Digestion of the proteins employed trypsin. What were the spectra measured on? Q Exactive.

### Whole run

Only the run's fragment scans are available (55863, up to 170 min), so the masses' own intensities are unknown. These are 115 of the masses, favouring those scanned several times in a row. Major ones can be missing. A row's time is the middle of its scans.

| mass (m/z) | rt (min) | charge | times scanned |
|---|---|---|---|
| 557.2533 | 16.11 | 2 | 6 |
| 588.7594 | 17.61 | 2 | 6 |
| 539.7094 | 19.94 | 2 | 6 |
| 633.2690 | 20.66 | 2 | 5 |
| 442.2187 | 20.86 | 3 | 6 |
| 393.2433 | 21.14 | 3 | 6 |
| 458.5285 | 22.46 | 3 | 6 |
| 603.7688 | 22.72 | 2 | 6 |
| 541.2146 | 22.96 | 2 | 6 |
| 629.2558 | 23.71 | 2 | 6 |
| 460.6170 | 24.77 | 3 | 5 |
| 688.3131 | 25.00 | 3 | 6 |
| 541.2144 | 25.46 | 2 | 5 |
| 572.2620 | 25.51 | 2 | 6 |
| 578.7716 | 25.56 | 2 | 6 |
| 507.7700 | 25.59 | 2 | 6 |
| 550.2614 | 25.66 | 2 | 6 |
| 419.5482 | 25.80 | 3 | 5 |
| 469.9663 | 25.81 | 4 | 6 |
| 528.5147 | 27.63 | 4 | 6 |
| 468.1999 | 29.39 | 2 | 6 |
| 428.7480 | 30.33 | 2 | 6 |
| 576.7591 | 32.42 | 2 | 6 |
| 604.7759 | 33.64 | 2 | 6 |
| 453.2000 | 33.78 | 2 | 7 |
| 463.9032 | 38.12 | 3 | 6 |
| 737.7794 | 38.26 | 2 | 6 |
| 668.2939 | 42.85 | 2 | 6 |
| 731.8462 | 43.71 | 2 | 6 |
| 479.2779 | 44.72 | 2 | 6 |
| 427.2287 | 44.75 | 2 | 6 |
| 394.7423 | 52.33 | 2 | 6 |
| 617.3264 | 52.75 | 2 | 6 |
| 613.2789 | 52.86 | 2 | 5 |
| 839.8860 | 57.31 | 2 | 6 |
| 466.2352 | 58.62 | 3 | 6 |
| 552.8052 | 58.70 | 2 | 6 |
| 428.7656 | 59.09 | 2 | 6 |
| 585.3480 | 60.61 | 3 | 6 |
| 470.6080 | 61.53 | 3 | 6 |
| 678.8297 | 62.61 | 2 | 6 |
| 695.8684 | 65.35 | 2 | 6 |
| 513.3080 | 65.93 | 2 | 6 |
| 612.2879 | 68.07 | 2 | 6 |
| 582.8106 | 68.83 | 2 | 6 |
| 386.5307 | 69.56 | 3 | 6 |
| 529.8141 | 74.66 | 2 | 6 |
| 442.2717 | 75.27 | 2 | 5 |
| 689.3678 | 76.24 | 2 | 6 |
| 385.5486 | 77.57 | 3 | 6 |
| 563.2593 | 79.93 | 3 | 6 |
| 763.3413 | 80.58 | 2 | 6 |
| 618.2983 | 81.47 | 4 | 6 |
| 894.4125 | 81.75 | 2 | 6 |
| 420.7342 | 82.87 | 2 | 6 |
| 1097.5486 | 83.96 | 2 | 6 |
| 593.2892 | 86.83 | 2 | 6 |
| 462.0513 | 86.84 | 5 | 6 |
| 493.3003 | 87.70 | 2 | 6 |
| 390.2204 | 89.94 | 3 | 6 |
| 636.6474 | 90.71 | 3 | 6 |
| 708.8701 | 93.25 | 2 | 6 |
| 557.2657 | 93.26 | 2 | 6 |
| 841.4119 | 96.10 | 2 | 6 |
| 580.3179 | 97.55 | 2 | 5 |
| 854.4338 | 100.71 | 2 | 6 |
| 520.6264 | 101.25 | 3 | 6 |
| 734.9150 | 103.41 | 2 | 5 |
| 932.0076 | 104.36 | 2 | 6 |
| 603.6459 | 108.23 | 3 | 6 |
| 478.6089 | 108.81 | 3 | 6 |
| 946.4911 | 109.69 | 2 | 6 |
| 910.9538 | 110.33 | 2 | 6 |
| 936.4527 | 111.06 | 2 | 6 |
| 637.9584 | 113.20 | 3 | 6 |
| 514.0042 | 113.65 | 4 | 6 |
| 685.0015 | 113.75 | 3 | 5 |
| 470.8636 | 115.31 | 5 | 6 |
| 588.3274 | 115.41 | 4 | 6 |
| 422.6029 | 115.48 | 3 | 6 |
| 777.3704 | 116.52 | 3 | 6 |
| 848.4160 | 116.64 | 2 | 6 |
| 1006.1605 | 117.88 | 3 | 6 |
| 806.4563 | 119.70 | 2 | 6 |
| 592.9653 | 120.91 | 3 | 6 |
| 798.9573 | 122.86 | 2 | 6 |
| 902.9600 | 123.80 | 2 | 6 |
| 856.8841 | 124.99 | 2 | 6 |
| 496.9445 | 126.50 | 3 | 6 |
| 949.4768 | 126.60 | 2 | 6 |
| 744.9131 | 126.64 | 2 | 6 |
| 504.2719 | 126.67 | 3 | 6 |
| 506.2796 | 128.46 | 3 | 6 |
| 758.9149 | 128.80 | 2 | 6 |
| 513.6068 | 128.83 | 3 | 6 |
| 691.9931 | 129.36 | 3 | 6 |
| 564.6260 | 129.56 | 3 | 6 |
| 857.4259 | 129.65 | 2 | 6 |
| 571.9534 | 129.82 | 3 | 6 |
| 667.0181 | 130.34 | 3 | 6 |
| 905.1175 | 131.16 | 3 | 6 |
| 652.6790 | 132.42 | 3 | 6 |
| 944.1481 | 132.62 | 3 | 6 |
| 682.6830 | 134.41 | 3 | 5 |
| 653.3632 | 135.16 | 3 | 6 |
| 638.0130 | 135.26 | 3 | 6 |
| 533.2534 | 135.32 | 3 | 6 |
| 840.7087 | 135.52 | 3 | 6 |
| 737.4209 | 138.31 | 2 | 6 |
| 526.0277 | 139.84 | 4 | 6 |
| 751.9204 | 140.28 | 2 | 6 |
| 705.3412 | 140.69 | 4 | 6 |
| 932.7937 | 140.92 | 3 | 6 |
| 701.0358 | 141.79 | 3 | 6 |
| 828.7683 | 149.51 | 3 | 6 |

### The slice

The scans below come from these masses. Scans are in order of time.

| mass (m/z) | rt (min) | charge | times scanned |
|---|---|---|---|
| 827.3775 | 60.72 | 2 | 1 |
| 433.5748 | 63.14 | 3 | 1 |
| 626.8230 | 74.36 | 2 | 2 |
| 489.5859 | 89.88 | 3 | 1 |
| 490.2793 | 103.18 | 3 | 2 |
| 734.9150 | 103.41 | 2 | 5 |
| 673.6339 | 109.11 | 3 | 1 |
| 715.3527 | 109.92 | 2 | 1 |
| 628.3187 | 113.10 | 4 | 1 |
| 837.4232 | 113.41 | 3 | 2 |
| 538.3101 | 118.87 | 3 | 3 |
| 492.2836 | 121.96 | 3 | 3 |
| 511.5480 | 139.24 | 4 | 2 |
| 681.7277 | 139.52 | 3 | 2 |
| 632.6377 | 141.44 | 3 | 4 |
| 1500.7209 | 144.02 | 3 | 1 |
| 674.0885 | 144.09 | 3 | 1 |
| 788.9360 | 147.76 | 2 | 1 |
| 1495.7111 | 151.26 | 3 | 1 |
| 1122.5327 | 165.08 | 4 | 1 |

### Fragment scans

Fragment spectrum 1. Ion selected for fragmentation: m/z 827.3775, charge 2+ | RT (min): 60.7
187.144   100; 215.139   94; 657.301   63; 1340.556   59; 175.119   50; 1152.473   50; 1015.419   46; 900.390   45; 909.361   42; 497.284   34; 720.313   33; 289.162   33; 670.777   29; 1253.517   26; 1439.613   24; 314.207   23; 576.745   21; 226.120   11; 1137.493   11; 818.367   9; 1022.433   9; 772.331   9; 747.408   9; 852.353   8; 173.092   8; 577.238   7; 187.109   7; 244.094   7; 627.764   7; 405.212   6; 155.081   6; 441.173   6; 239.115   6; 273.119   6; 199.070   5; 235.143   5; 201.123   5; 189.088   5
Peak annotations: no ion series assigned
Top hit: unknown

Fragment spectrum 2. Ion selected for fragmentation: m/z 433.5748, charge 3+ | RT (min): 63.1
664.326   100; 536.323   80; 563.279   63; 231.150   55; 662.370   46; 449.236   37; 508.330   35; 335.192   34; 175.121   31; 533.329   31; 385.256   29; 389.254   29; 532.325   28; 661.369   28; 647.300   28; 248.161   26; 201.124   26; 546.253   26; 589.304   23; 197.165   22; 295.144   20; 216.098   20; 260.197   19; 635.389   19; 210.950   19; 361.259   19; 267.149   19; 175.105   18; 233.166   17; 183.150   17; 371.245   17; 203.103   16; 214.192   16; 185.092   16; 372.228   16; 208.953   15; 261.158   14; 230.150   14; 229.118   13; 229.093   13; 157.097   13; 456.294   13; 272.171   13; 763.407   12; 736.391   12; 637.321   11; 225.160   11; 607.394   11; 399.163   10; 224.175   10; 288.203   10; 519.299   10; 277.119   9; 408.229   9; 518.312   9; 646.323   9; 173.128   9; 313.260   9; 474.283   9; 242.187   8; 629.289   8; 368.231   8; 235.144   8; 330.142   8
Peak annotations: 173.128 (int VT-CO), 201.124 (int VT), 214.192 (a2), 216.098 (int TN), 224.175 (b2-H2O), 225.160 (b2-NH3), 229.093 (int NN), 230.150 (y2-H2O), 233.166 (int IF-CO), 242.187 (b2), 248.161 (y2), 261.158 (int IF), 267.149 (int FF-CO), 295.144 (int FF), 330.142 (int TNN), 335.192 (y3), 361.259 (a3), 371.245 (b3-H2O), 372.228 (b3-NH3), 389.254 (b3), 408.229 (int IFF), 449.236 (y4), 508.330 (a4), 518.312 (b4-H2O), 519.299 (b4-NH3), 536.323 (b4), 546.253 (y5-NH3), 563.279 (y5), 607.394 (a5), 635.389 (b5), 646.323 (y6-H2O), 647.300 (y6-NH3), 664.326 (y6)
Top hit: KIFFVTNNSTK
Confidence: 0.99
Runners-up: none

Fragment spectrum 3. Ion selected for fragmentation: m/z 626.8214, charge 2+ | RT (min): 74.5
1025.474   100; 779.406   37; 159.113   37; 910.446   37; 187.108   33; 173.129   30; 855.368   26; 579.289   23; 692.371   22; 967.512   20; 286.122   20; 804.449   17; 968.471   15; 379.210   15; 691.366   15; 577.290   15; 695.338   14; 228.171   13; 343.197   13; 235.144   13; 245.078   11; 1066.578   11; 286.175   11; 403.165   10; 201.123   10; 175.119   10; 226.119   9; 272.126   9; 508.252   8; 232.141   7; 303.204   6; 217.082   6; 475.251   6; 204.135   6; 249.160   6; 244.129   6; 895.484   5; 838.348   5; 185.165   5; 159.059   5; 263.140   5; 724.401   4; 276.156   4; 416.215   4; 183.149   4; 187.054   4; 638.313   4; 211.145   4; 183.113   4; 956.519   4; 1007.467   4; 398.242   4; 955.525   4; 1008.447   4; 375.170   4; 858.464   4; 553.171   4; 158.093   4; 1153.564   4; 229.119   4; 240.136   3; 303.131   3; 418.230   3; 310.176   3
Peak annotations: 158.093 (y1-NH3), 173.129 (int SL-CO), 175.119 (y1), 183.113 (int SL-H2O), 201.123 (int SL), 211.145 (b2-NH3), 228.171 (b2), 232.141 (y2), 244.129 (int KD), 343.197 (b3), 375.170 (int KDM), 379.210 (y3), 508.252 (y4), 577.290 (y10++), 579.289 (y5), 692.371 (y6), 779.406 (y7), 910.446 (y8), 1007.467 (y9-H2O), 1008.447 (y9-NH3), 1025.474 (y9), 1153.564 (y10)
Top hit: VKDMSLAEFGR
Confidence: 0.99
Runners-up: none

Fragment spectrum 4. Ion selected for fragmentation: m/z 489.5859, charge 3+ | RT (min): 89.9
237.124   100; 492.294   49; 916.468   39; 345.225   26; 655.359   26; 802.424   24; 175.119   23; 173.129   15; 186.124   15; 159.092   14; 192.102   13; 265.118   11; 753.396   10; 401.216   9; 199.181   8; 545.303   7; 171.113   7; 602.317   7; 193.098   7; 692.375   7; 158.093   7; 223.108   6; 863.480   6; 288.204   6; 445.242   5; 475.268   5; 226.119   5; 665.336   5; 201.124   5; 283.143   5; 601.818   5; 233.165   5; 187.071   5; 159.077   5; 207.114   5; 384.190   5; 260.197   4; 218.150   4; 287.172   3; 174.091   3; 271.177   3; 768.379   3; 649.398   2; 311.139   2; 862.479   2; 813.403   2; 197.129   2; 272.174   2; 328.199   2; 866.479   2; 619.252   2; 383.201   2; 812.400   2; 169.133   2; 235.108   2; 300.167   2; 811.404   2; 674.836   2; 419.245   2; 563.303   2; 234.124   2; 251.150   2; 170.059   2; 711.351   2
Peak annotations: 158.093 (y1-NH3), 159.077 (int TG), 171.113 (int GI), 175.119 (y1), 186.124 (int GK), 237.124 (a2), 265.118 (b2), 271.177 (y2-NH3), 283.143 (int FY-CO), 287.172 (int TGK), 288.204 (y2), 300.167 (int GKN), 311.139 (int FY), 328.199 (y3-NH3), 345.225 (y3), 401.216 (int TGKN), 475.268 (y4-NH3), 492.294 (y4), 601.818 (y10++), 602.317 (y10++ isotope), 655.359 (y5), 665.336 (b6), 674.836 (y11-NH3++), 802.424 (y6), 812.400 (b7), 916.468 (y7)
Top hit: TYTGKNFYFGIR
Confidence: 0.99
Runners-up: none

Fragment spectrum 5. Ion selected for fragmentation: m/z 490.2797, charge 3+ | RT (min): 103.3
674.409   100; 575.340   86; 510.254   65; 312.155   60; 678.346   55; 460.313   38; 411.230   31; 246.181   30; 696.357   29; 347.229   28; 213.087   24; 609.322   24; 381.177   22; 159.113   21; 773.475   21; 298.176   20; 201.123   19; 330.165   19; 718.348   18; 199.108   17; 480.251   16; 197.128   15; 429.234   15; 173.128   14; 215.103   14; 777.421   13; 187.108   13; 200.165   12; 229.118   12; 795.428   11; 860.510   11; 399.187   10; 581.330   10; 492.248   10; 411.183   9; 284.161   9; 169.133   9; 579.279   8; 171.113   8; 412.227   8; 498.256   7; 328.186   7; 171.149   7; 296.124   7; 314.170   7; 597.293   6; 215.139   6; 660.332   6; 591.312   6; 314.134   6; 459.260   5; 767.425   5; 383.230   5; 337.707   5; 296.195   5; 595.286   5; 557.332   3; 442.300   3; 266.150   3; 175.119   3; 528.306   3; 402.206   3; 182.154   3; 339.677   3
Peak annotations: 159.113 (int VS-CO), 169.133 (a2), 171.113 (int PT-CO), 173.128 (int TV-CO), 187.108 (int VS), 197.128 (b2), 199.108 (int PT), 201.123 (int TV), 213.087 (int PD), 215.103 (int DV), 215.139 (int LT), 229.118 (int DL), 246.181 (y2), 296.124 (int TPD-H2O), 298.176 (b3), 312.155 (int PDV), 314.134 (int TPD), 314.170 (int VVD), 328.186 (int VDL), 330.165 (int DLT), 337.707 (y6++), 347.229 (y3), 399.187 (int PDVS), 429.234 (int VDLT), 442.300 (y4-H2O), 460.313 (y4), 492.248 (b5-H2O), 498.256 (int PDVSV), 510.254 (b5), 557.332 (y5-H2O), 575.340 (y5), 581.330 (a6), 591.312 (b6-H2O), 609.322 (b6), 674.409 (y6), 678.346 (b7-H2O), 696.357 (b7), 767.425 (a8), 773.475 (y7), 777.421 (b8-H2O), 795.428 (b8), 860.510 (y8)
Top hit: VPTPDVSVVDLTVK
Confidence: 0.99
Runners-up: none

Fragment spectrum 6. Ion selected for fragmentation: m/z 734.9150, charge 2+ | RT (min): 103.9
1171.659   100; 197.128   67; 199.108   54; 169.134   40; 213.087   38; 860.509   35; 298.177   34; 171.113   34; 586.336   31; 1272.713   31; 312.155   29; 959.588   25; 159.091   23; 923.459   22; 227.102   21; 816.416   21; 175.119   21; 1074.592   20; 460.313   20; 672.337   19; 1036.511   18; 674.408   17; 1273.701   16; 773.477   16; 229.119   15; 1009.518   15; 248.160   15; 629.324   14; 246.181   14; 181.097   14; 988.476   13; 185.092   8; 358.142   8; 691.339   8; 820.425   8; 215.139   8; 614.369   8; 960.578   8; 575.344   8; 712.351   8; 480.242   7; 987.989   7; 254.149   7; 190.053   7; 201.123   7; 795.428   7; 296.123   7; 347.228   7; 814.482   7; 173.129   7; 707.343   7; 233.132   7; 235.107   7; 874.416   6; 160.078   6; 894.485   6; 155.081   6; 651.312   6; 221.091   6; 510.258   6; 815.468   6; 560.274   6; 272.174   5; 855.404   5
The same neutral mass as scan 5, at another charge. Recurring here: that scan's b8, y2, y3, y4, y5, y6, y7 and y8.
Peak annotations: 169.134 (a2), 171.113 (int PT-CO), 173.129 (int TV-CO), 181.097 (int PT-H2O), 185.092 (int PD-CO), 197.128 (b2), 199.108 (int PT), 201.123 (int TV), 213.087 (int PD), 215.139 (int LT), 229.119 (int DL), 246.181 (y2), 298.177 (b3), 312.155 (int PDV), 347.228 (y3), 460.313 (y4), 510.258 (b5), 575.344 (y5), 586.336 (y11++), 674.408 (y6), 773.477 (y7), 795.428 (b8), 860.509 (y8), 894.485 (b9), 959.588 (y9), 1009.518 (b10), 1074.592 (y10), 1171.659 (y11), 1272.713 (y12)
Top hit: VPTPDVSVVDLTVK
Confidence: 0.99
Runners-up: none

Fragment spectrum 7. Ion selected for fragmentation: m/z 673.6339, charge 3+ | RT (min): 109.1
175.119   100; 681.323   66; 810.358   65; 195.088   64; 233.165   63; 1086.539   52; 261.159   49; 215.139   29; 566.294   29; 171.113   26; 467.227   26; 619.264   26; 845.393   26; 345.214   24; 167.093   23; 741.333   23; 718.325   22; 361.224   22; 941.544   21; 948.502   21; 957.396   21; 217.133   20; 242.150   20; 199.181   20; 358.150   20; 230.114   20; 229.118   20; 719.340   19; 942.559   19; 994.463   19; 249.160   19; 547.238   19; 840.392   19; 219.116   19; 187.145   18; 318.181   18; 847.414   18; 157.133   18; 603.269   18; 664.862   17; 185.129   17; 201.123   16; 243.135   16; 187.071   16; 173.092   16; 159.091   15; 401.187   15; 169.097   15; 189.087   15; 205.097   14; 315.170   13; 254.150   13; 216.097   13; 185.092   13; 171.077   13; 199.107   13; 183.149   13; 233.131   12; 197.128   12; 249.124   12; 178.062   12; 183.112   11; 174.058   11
Peak annotations: no ion series assigned
Top hit: unknown

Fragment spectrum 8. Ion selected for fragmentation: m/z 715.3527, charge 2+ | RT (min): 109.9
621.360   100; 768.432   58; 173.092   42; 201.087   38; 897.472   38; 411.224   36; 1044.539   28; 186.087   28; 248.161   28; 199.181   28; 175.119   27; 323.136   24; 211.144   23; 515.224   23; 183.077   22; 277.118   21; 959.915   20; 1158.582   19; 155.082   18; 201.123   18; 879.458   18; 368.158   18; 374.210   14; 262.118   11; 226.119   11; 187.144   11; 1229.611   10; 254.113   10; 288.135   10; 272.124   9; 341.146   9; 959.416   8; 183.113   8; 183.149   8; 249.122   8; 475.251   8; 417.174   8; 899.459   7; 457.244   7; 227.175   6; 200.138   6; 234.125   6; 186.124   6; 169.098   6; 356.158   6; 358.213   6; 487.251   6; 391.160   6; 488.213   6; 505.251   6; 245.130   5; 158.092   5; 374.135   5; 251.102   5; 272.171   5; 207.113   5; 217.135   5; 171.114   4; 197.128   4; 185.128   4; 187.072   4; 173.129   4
Peak annotations: 158.092 (int AN-CO), 173.092 (a2), 183.077 (b2-H2O), 183.149 (int PL-CO), 186.087 (int AN), 201.087 (b2), 211.144 (int PL), 217.135 (int FP-CO), 234.125 (int NF-CO), 245.130 (int FP), 248.161 (y2), 249.122 (int FE-CO), 254.113 (b3-H2O), 262.118 (int NF), 272.124 (b3), 277.118 (int FE), 358.213 (int FPL), 368.158 (b4-H2O), 374.210 (int PLY), 391.160 (int NFE), 411.224 (y3), 475.251 (int PLYT), 487.251 (int EFPL), 515.224 (b5-H2O), 621.360 (y5), 768.432 (y6), 879.458 (y7-H2O), 897.472 (y7), 1044.539 (y8), 1158.582 (y9), 1229.611 (y10)
Top hit: EAANFEFPLYTK
Confidence: 0.99
Runners-up: none

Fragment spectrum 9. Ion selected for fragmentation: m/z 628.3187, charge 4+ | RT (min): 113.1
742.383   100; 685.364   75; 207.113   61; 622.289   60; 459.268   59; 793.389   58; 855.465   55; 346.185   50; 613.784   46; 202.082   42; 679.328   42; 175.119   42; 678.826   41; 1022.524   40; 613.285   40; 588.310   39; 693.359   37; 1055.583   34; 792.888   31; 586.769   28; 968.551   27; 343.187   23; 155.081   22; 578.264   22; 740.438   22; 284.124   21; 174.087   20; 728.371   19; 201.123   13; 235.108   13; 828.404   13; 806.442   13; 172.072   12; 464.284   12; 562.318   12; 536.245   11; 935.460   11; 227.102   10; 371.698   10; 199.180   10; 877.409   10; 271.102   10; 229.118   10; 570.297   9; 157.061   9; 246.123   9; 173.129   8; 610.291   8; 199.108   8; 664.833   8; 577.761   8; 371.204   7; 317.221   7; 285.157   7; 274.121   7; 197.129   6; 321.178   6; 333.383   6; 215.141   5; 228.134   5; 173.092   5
Peak annotations: 155.081 (int GP), 172.072 (int GN), 173.092 (int TA), 175.119 (y1), 199.108 (int PE-CO), 201.123 (int DL-CO), 227.102 (int PE), 229.118 (int DL), 284.124 (int GPE), 285.157 (int LGN), 343.187 (y6++), 346.185 (y3), 371.204 (b3), 371.698 (y7++), 459.268 (y4), 536.245 (b9++), 570.297 (y5-H2O), 577.761 (b10-H2O++), 578.264 (b10-NH3++), 586.769 (b10++), 588.310 (y5), 613.285 (b11-H2O++), 613.784 (b11-NH3++), 622.289 (b11++), 678.826 (b12++), 679.328 (b12++ isotope), 685.364 (y6), 728.371 (b13++), 742.383 (y7), 792.888 (b14++), 793.389 (b14++ isotope), 828.404 (b15++), 855.465 (y8), 877.409 (b7)
Top hit: RVDLYDDGHTAIVEAIGPELGNR
Confidence: 0.99
Runners-up: none

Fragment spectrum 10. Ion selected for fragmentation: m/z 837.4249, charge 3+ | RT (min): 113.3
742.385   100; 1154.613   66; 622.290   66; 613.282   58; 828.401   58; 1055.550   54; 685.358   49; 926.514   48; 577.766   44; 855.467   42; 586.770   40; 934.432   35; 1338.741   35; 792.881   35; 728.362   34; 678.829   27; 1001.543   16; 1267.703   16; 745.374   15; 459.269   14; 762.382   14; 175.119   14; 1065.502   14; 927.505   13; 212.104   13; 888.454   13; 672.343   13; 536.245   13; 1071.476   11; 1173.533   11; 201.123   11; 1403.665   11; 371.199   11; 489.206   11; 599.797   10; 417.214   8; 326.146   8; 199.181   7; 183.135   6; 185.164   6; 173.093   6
Same neutral mass as scan 9, at another charge and at about the same time. The peaks in common include scan 9's b13++, b14++, b15++, y1, y4, y6, y7 and y8.
Peak annotations: 173.093 (int TA), 175.119 (y1), 371.199 (b3), 459.269 (y4), 536.245 (b9++), 577.766 (b10-H2O++), 586.770 (b10++), 613.282 (b11-H2O++), 622.290 (b11++), 678.829 (b12++), 685.358 (y6), 728.362 (b13++), 742.385 (y7), 762.382 (b6), 792.881 (b14++), 828.401 (b15++), 855.467 (y8), 926.514 (y9), 934.432 (b8), 1055.550 (y10), 1071.476 (b9), 1154.613 (y11), 1267.703 (y12), 1338.741 (y13)
Top hit: RVDLYDDGHTAIVEAIGPELGNR
Confidence: 0.99
Runners-up: none

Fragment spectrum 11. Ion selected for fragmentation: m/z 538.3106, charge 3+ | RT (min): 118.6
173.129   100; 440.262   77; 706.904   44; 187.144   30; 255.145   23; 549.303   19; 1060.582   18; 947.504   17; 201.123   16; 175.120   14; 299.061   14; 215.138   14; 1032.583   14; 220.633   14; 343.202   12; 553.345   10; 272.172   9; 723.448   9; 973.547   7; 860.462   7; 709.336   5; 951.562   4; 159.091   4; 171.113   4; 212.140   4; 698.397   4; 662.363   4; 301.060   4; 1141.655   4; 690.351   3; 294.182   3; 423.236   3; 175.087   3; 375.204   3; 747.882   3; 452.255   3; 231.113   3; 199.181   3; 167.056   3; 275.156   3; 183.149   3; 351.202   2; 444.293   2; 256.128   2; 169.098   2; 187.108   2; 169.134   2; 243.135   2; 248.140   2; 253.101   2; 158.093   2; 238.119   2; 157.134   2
Peak annotations: 158.093 (y1-NH3), 169.098 (int PA), 171.113 (int LG), 173.129 (a2), 175.120 (y1), 201.123 (b2), 220.633 (y4++), 255.145 (y2-NH3), 272.172 (y2), 423.236 (y4-NH3), 440.262 (y4), 553.345 (y5), 662.363 (b6), 698.397 (y13-NH3++), 706.904 (y13++), 723.448 (y7), 947.504 (b9), 951.562 (y9), 1032.583 (a10), 1060.582 (b10)
Top hit: SLGTFRLDGILPAPR
Confidence: 0.99
Runners-up: none

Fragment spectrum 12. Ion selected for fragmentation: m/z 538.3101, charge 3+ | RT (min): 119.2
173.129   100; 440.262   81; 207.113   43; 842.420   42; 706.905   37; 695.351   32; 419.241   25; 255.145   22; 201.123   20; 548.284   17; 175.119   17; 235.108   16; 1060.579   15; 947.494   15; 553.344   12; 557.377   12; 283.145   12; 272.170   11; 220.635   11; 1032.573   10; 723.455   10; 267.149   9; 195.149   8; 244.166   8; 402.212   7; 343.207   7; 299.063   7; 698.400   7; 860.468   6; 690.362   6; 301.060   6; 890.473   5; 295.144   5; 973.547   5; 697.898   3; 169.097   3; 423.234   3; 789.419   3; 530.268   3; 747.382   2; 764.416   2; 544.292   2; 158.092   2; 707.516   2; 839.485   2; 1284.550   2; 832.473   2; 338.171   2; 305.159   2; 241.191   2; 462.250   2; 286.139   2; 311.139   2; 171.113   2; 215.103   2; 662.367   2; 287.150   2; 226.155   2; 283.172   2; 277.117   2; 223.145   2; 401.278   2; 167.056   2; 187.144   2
The same precursor as scan 11. The peaks in common include that scan's b10, y1, y2, y4, y4++, y5, y7 and y13++.
Peak annotations: 158.092 (y1-NH3), 169.097 (int PA), 171.113 (int LG), 173.129 (a2), 175.119 (y1), 201.123 (b2), 220.635 (y4++), 255.145 (y2-NH3), 272.170 (y2), 286.139 (int LDG), 343.207 (y3), 423.234 (y4-NH3), 440.262 (y4), 462.250 (int GTFR), 553.344 (y5), 662.367 (b6), 697.898 (y13-H2O++), 706.905 (y13++), 723.455 (y7), 890.473 (b8), 947.494 (b9), 1060.579 (b10)
Top hit: SLGTFRLDGILPAPR
Confidence: 0.99
Runners-up: none

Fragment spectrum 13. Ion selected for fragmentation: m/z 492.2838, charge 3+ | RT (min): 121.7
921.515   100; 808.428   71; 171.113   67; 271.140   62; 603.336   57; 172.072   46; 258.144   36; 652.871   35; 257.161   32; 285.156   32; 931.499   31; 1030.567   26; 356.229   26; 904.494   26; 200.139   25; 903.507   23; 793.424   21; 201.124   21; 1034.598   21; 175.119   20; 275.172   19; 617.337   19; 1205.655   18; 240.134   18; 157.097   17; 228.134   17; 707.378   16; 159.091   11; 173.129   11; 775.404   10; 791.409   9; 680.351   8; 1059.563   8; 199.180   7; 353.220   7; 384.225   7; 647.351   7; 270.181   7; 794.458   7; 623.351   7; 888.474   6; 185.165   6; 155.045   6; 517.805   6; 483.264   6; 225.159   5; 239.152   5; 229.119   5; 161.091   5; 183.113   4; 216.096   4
Peak annotations: 157.097 (int VG), 171.113 (b2), 172.072 (int GN), 200.139 (int NI-CO), 228.134 (int NI), 257.161 (y2-H2O), 258.144 (y2-NH3), 270.181 (b3), 271.140 (int VGN), 275.172 (y2), 285.156 (int GNI), 384.225 (int LVGN), 517.805 (y8++), 603.336 (y10++), 652.871 (y11++), 707.378 (y5), 791.409 (y6-NH3), 808.428 (y6), 903.507 (y7-H2O), 904.494 (y7-NH3), 921.515 (y7), 1034.598 (y8), 1205.655 (y10)
Top hit: GLVGNIITRFEQK
Confidence: 0.99
Runners-up: none

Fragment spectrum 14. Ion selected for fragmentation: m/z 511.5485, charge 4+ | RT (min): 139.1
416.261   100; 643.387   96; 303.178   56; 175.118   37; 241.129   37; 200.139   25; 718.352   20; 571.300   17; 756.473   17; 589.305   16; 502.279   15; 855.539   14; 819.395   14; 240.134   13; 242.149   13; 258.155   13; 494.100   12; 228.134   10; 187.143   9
Peak annotations: 175.118 (y1), 228.134 (int LGG), 241.129 (b2-NH3), 242.149 (int LQ), 258.155 (b2), 303.178 (y2), 416.261 (y3), 502.279 (b4), 571.300 (b5-H2O), 589.305 (b5), 643.387 (y6), 718.352 (b6), 756.473 (y7), 819.395 (b7), 855.539 (y8)
Top hit: TRPFSETLQKVLGGLIQR
Confidence: 0.99
Runners-up: none

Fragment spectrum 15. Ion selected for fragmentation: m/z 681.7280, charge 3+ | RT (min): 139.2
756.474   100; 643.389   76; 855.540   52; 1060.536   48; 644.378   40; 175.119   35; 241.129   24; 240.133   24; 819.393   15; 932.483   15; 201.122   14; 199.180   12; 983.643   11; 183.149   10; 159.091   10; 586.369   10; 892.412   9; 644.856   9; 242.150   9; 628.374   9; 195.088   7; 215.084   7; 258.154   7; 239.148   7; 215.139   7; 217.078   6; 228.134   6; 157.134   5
The same neutral mass as scan 14, at another charge and at about the same time. The peaks in common include scan 14's b2, b7, y1, y6, y7 and y8.
Peak annotations: 175.119 (y1), 215.139 (int TL), 228.134 (int LGG), 241.129 (b2-NH3), 242.150 (int LQ), 258.154 (b2), 586.369 (y5), 643.389 (y6), 756.474 (y7), 819.393 (b7), 855.540 (y8), 932.483 (b8), 983.643 (y9), 1060.536 (b9)
Top hit: TRPFSETLQKVLGGLIQR
Confidence: 0.99
Runners-up: none

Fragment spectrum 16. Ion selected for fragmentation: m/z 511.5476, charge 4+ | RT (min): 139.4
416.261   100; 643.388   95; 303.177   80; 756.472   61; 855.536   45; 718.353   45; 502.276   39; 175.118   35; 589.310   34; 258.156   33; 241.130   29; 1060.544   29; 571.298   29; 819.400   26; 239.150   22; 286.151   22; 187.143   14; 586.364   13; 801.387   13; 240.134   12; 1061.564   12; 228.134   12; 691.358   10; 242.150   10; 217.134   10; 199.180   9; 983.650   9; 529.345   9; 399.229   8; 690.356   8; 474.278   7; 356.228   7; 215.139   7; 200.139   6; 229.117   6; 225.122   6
The same neutral mass as scan 15, at another charge and at about the same time. The peaks in common include that scan's b2, b7, b9, y1, y5, y6, y7 and y8.
Peak annotations: 175.118 (y1), 187.143 (int TL-CO), 215.139 (int TL), 228.134 (int LGG), 241.130 (b2-NH3), 242.150 (int LQ), 258.156 (b2), 286.151 (y2-NH3), 303.177 (y2), 356.228 (int QKV), 399.229 (y3-NH3), 416.261 (y3), 474.278 (a4), 502.276 (b4), 529.345 (y4), 571.298 (b5-H2O), 586.364 (y5), 589.310 (b5), 643.388 (y6), 690.356 (a6), 718.353 (b6), 756.472 (y7), 801.387 (b7-H2O), 819.400 (b7), 855.536 (y8), 1060.544 (b9)
Top hit: TRPFSETLQKVLGGLIQR
Confidence: 0.99
Runners-up: none

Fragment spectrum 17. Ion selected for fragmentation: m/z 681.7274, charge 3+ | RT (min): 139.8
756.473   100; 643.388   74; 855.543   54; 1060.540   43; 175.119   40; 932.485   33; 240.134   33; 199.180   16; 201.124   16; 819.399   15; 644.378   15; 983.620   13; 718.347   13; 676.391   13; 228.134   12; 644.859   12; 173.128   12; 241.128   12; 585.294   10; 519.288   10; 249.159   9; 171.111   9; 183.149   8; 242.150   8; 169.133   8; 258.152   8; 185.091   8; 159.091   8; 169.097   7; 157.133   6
The same neutral mass as scan 16, in a different charge state and at about the same time. The peaks in common include that scan's b2, b6, b7, b9, y1, y6, y7 and y8.
Peak annotations: 171.111 (int LG), 175.119 (y1), 228.134 (int LGG), 241.128 (b2-NH3), 242.150 (int LQ), 258.152 (b2), 643.388 (y6), 718.347 (b6), 756.473 (y7), 819.399 (b7), 855.543 (y8), 932.485 (b8), 1060.540 (b9)
Top hit: TRPFSETLQKVLGGLIQR
Confidence: 0.99
Runners-up: none

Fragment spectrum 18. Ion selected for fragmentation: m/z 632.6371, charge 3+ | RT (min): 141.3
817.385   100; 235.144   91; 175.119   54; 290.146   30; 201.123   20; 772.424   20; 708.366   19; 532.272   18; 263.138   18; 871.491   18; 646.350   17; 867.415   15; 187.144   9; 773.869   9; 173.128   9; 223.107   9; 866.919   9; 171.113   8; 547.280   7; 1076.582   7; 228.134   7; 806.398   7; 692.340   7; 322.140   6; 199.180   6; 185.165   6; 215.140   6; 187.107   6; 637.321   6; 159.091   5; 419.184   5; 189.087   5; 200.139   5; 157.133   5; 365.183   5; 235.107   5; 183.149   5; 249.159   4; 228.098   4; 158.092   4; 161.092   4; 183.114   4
Peak annotations: 158.092 (y1-NH3), 173.128 (int LS-CO), 175.119 (y1), 183.114 (int LS-H2O), 187.107 (int VS), 201.123 (int LS), 235.107 (int YA), 235.144 (a2), 263.138 (b2), 290.146 (y2), 322.140 (int SYA), 419.184 (y3), 532.272 (y4), 692.340 (y13++), 773.869 (y14++), 817.385 (y15++), 866.919 (y16++), 867.415 (y16++ isotope)
Top hit: YVSYALLSGDSSVLEDR and a sodium ion in place of a proton (+21.982 Da), position not fixed by the fragments
Confidence: 0.90
Runners-up: none

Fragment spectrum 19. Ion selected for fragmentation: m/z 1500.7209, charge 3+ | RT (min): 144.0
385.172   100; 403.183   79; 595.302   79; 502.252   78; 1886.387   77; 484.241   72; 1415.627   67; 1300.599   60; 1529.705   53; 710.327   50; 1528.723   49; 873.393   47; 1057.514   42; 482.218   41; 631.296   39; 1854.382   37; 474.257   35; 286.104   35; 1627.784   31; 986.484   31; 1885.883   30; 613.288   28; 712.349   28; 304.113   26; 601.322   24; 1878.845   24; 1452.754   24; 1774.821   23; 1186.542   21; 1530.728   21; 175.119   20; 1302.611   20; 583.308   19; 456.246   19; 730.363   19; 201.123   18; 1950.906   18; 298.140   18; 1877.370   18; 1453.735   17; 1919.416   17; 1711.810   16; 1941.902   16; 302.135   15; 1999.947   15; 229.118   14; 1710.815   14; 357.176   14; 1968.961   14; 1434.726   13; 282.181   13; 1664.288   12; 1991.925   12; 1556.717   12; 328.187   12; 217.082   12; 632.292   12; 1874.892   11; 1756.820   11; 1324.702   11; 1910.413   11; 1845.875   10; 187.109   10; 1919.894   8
Peak annotations: 175.119 (y1), 187.109 (b2), 201.123 (int TV), 217.082 (int DT), 229.118 (int VE), 286.104 (int SDT-H2O), 302.135 (b3), 304.113 (int SDT), 328.187 (int VVE), 385.172 (b4-H2O), 403.183 (b4), 456.246 (int LVEN), 474.257 (a5), 482.218 (y3), 484.241 (b5-H2O), 502.252 (b5), 583.308 (b6-H2O), 595.302 (y4), 601.322 (b6), 710.327 (y5), 712.349 (b7-H2O), 730.363 (b7), 873.393 (y6), 986.484 (y7), 1057.514 (y8), 1300.599 (y10), 1415.627 (y11), 1528.723 (y12), 1627.784 (y13), 1710.815 (y14-CH4SO), 1711.810 (y14-CH4SO isotope), 1756.820 (y14-H2O), 1774.821 (y14), 1877.370 (y32-NH3++), 1885.883 (y32++), 1886.387 (y32++ isotope), 1941.902 (y33-NH3++), 1999.947 (y34++)
Top hit: VSDTVVEPYNATLSVHQLVENSDEVM(ox)VIDNEALYDIC(cam)FR
Confidence: 0.90
Runners-up: none

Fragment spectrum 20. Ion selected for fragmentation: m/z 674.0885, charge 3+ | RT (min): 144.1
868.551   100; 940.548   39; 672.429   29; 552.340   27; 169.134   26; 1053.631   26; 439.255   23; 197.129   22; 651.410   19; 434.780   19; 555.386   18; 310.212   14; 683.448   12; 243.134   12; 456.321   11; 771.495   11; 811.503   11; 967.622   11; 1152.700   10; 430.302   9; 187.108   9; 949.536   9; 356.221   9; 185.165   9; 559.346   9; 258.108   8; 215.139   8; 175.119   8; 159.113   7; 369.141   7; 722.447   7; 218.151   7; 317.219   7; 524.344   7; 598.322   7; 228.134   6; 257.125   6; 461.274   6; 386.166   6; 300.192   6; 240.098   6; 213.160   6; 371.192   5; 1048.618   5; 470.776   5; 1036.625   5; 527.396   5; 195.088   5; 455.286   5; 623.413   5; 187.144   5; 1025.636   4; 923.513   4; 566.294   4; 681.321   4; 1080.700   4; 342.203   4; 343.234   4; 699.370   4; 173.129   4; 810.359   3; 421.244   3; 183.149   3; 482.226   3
Peak annotations: 159.113 (y3++), 169.134 (int VP-CO), 185.165 (int LV-CO), 187.144 (int IT-CO), 197.129 (int VP), 213.160 (int LV), 215.139 (int IT), 218.151 (y2), 228.134 (int VQ), 240.098 (int QE-H2O), 243.134 (int EL), 257.125 (int QQ), 258.108 (int QE), 300.192 (y3-NH3), 310.212 (int LVP), 317.219 (y3), 342.203 (int ELV), 343.234 (b3), 356.221 (int LEL), 371.192 (int QEL), 386.166 (int QQE), 430.302 (y4), 434.780 (y8++), 439.255 (int ELVP), 455.286 (int VLEL), 456.321 (b4), 470.776 (b8++), 552.340 (int PVLEL), 555.386 (b5), 559.346 (y5), 651.410 (int PVLELV), 672.429 (y6), 683.448 (b6), 722.447 (b13-H2O++), 771.495 (y7), 811.503 (b7), 868.551 (y8), 923.513 (b8-NH3), 940.548 (b8), 967.622 (y9), 1025.636 (a9), 1053.631 (b9), 1080.700 (y10), 1152.700 (b10)
Top hit: KITLVQQELVPVLELVAK
Confidence: 0.99
Runners-up: none

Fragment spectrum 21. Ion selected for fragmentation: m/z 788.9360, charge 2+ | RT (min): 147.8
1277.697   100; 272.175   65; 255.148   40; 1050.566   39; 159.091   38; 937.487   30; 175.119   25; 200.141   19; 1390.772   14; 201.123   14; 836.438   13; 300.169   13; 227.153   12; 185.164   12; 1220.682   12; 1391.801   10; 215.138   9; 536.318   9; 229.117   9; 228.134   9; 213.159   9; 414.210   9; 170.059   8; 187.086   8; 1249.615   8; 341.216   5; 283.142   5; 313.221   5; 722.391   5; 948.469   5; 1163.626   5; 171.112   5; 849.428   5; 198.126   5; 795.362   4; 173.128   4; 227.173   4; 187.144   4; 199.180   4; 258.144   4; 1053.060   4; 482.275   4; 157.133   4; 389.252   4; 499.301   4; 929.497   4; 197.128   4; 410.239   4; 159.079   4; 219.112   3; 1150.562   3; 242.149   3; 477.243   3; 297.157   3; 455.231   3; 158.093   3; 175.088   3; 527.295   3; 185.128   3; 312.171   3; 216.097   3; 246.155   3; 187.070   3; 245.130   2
Peak annotations: 158.093 (y1-NH3), 159.091 (immonium W), 171.112 (int LG), 175.119 (y1), 187.144 (int LT-CO), 197.128 (int LT-H2O), 199.180 (int IL-CO), 215.138 (int LT), 216.097 (int TN), 227.173 (int IL), 228.134 (int LGG), 272.175 (a2), 300.169 (b2), 341.216 (int LGGI), 389.252 (y3), 414.210 (b4), 499.301 (a5), 527.295 (b5), 536.318 (y4), 722.391 (y5), 836.438 (y6), 937.487 (y7), 1050.566 (y8), 1220.682 (y10), 1277.697 (y11), 1390.772 (y12)
Top hit: WLGGILTNWFTIR
Confidence: 0.99
Runners-up: none

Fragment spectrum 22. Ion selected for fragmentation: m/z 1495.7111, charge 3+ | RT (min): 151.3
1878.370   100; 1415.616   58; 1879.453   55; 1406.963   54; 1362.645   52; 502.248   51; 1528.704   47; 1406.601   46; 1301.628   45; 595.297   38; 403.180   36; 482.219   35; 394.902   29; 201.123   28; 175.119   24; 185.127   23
Peak annotations: 175.119 (y1), 185.127 (int AL), 201.123 (int TV), 403.180 (b4), 482.219 (y3), 502.248 (b5), 595.297 (y4), 1415.616 (y11), 1528.704 (y12), 1878.370 (y32++)
Top hit: VSDTVVEPYN(deam)ATLSVHQLVENSDEVMVIDNEALYDIC(cam)FR
Confidence: 0.25
Runners-up: VSDTVVEPYNATLSVHQLVEN(deam)SDEVMVIDNEALYDIC(cam)FR (0.25); VSDTVVEPYNATLSVHQ(deam)LVENSDEVMVIDNEALYDIC(cam)FR (0.05)

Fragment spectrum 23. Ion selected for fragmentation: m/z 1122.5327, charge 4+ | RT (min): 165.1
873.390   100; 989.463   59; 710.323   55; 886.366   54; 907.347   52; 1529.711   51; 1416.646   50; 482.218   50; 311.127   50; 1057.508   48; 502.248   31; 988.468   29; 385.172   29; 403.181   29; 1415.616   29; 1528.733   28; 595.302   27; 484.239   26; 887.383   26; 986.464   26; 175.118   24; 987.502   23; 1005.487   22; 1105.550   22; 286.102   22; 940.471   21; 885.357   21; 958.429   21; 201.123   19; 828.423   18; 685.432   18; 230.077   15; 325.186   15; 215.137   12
Peak annotations: 175.118 (y1), 201.123 (int TV), 215.137 (int TL), 230.077 (int DN), 385.172 (b4-H2O), 403.181 (b4), 482.218 (y3), 484.239 (b5-H2O), 502.248 (b5), 595.302 (y4), 710.323 (y5), 873.390 (y6), 986.464 (y7), 1057.508 (y8), 1415.616 (y11)
Top hit: VSDTVVEPYN(deam)ATLSVHQLVENSDEVMVIDNEALYDIC(cam)FR isolated at M+2
Confidence: 0.30
Runners-up: VSDTVVEPYNATLSVHQLVEN(deam)SDEVMVIDNEALYDIC(cam)FR isolated at M+2 (0.30); VSDTVVEPYNATLSVHQLVENSDEVMVIDNEALYDIC(cam)FR isolated at M+3 (0.15); VSDTVVEPYNATLSVHQ(deam)LVENSDEVMVIDNEALYDIC(cam)FR isolated at M+2 (0.10)
A deamidated peptide is hard to tell from a heavier isotope of the unmodified one.

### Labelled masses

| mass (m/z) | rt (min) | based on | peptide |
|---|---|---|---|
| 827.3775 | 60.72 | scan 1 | no label |
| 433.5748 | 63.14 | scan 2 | KIFFVTNNSTK |
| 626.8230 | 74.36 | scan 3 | VKDMSLAEFGR |
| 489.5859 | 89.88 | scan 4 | TYTGKNFYFGIR |
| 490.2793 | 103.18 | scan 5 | VPTPDVSVVDLTVK |
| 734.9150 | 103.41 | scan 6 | VPTPDVSVVDLTVK |
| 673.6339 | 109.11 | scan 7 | no label |
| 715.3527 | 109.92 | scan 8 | EAANFEFPLYTK |
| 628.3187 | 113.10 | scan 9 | RVDLYDDGHTAIVEAIGPELGNR |
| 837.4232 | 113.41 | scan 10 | RVDLYDDGHTAIVEAIGPELGNR |
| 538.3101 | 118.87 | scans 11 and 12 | SLGTFRLDGILPAPR |
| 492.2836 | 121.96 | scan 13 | GLVGNIITRFEQK |
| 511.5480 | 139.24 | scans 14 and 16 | TRPFSETLQKVLGGLIQR |
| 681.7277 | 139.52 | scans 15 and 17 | TRPFSETLQKVLGGLIQR |
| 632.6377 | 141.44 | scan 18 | YVSYALLSGDSSVLEDR plus a sodium ion in place of a proton (+21.982 Da), site not determined |
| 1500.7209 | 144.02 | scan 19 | VSDTVVEPYNATLSVHQLVENSDEVM(ox)VIDNEALYDIC(cam)FR |
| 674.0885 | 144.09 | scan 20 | KITLVQQELVPVLELVAK |
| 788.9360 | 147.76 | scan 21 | WLGGILTNWFTIR |
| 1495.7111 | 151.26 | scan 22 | VSDTVVEPYN(deam)ATLSVHQLVENSDEVMVIDNEALYDIC(cam)FR (only a guess) |
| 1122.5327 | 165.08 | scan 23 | VSDTVVEPYN(deam)ATLSVHQLVENSDEVMVIDNEALYDIC(cam)FR isolated at M+2 (uncertain) |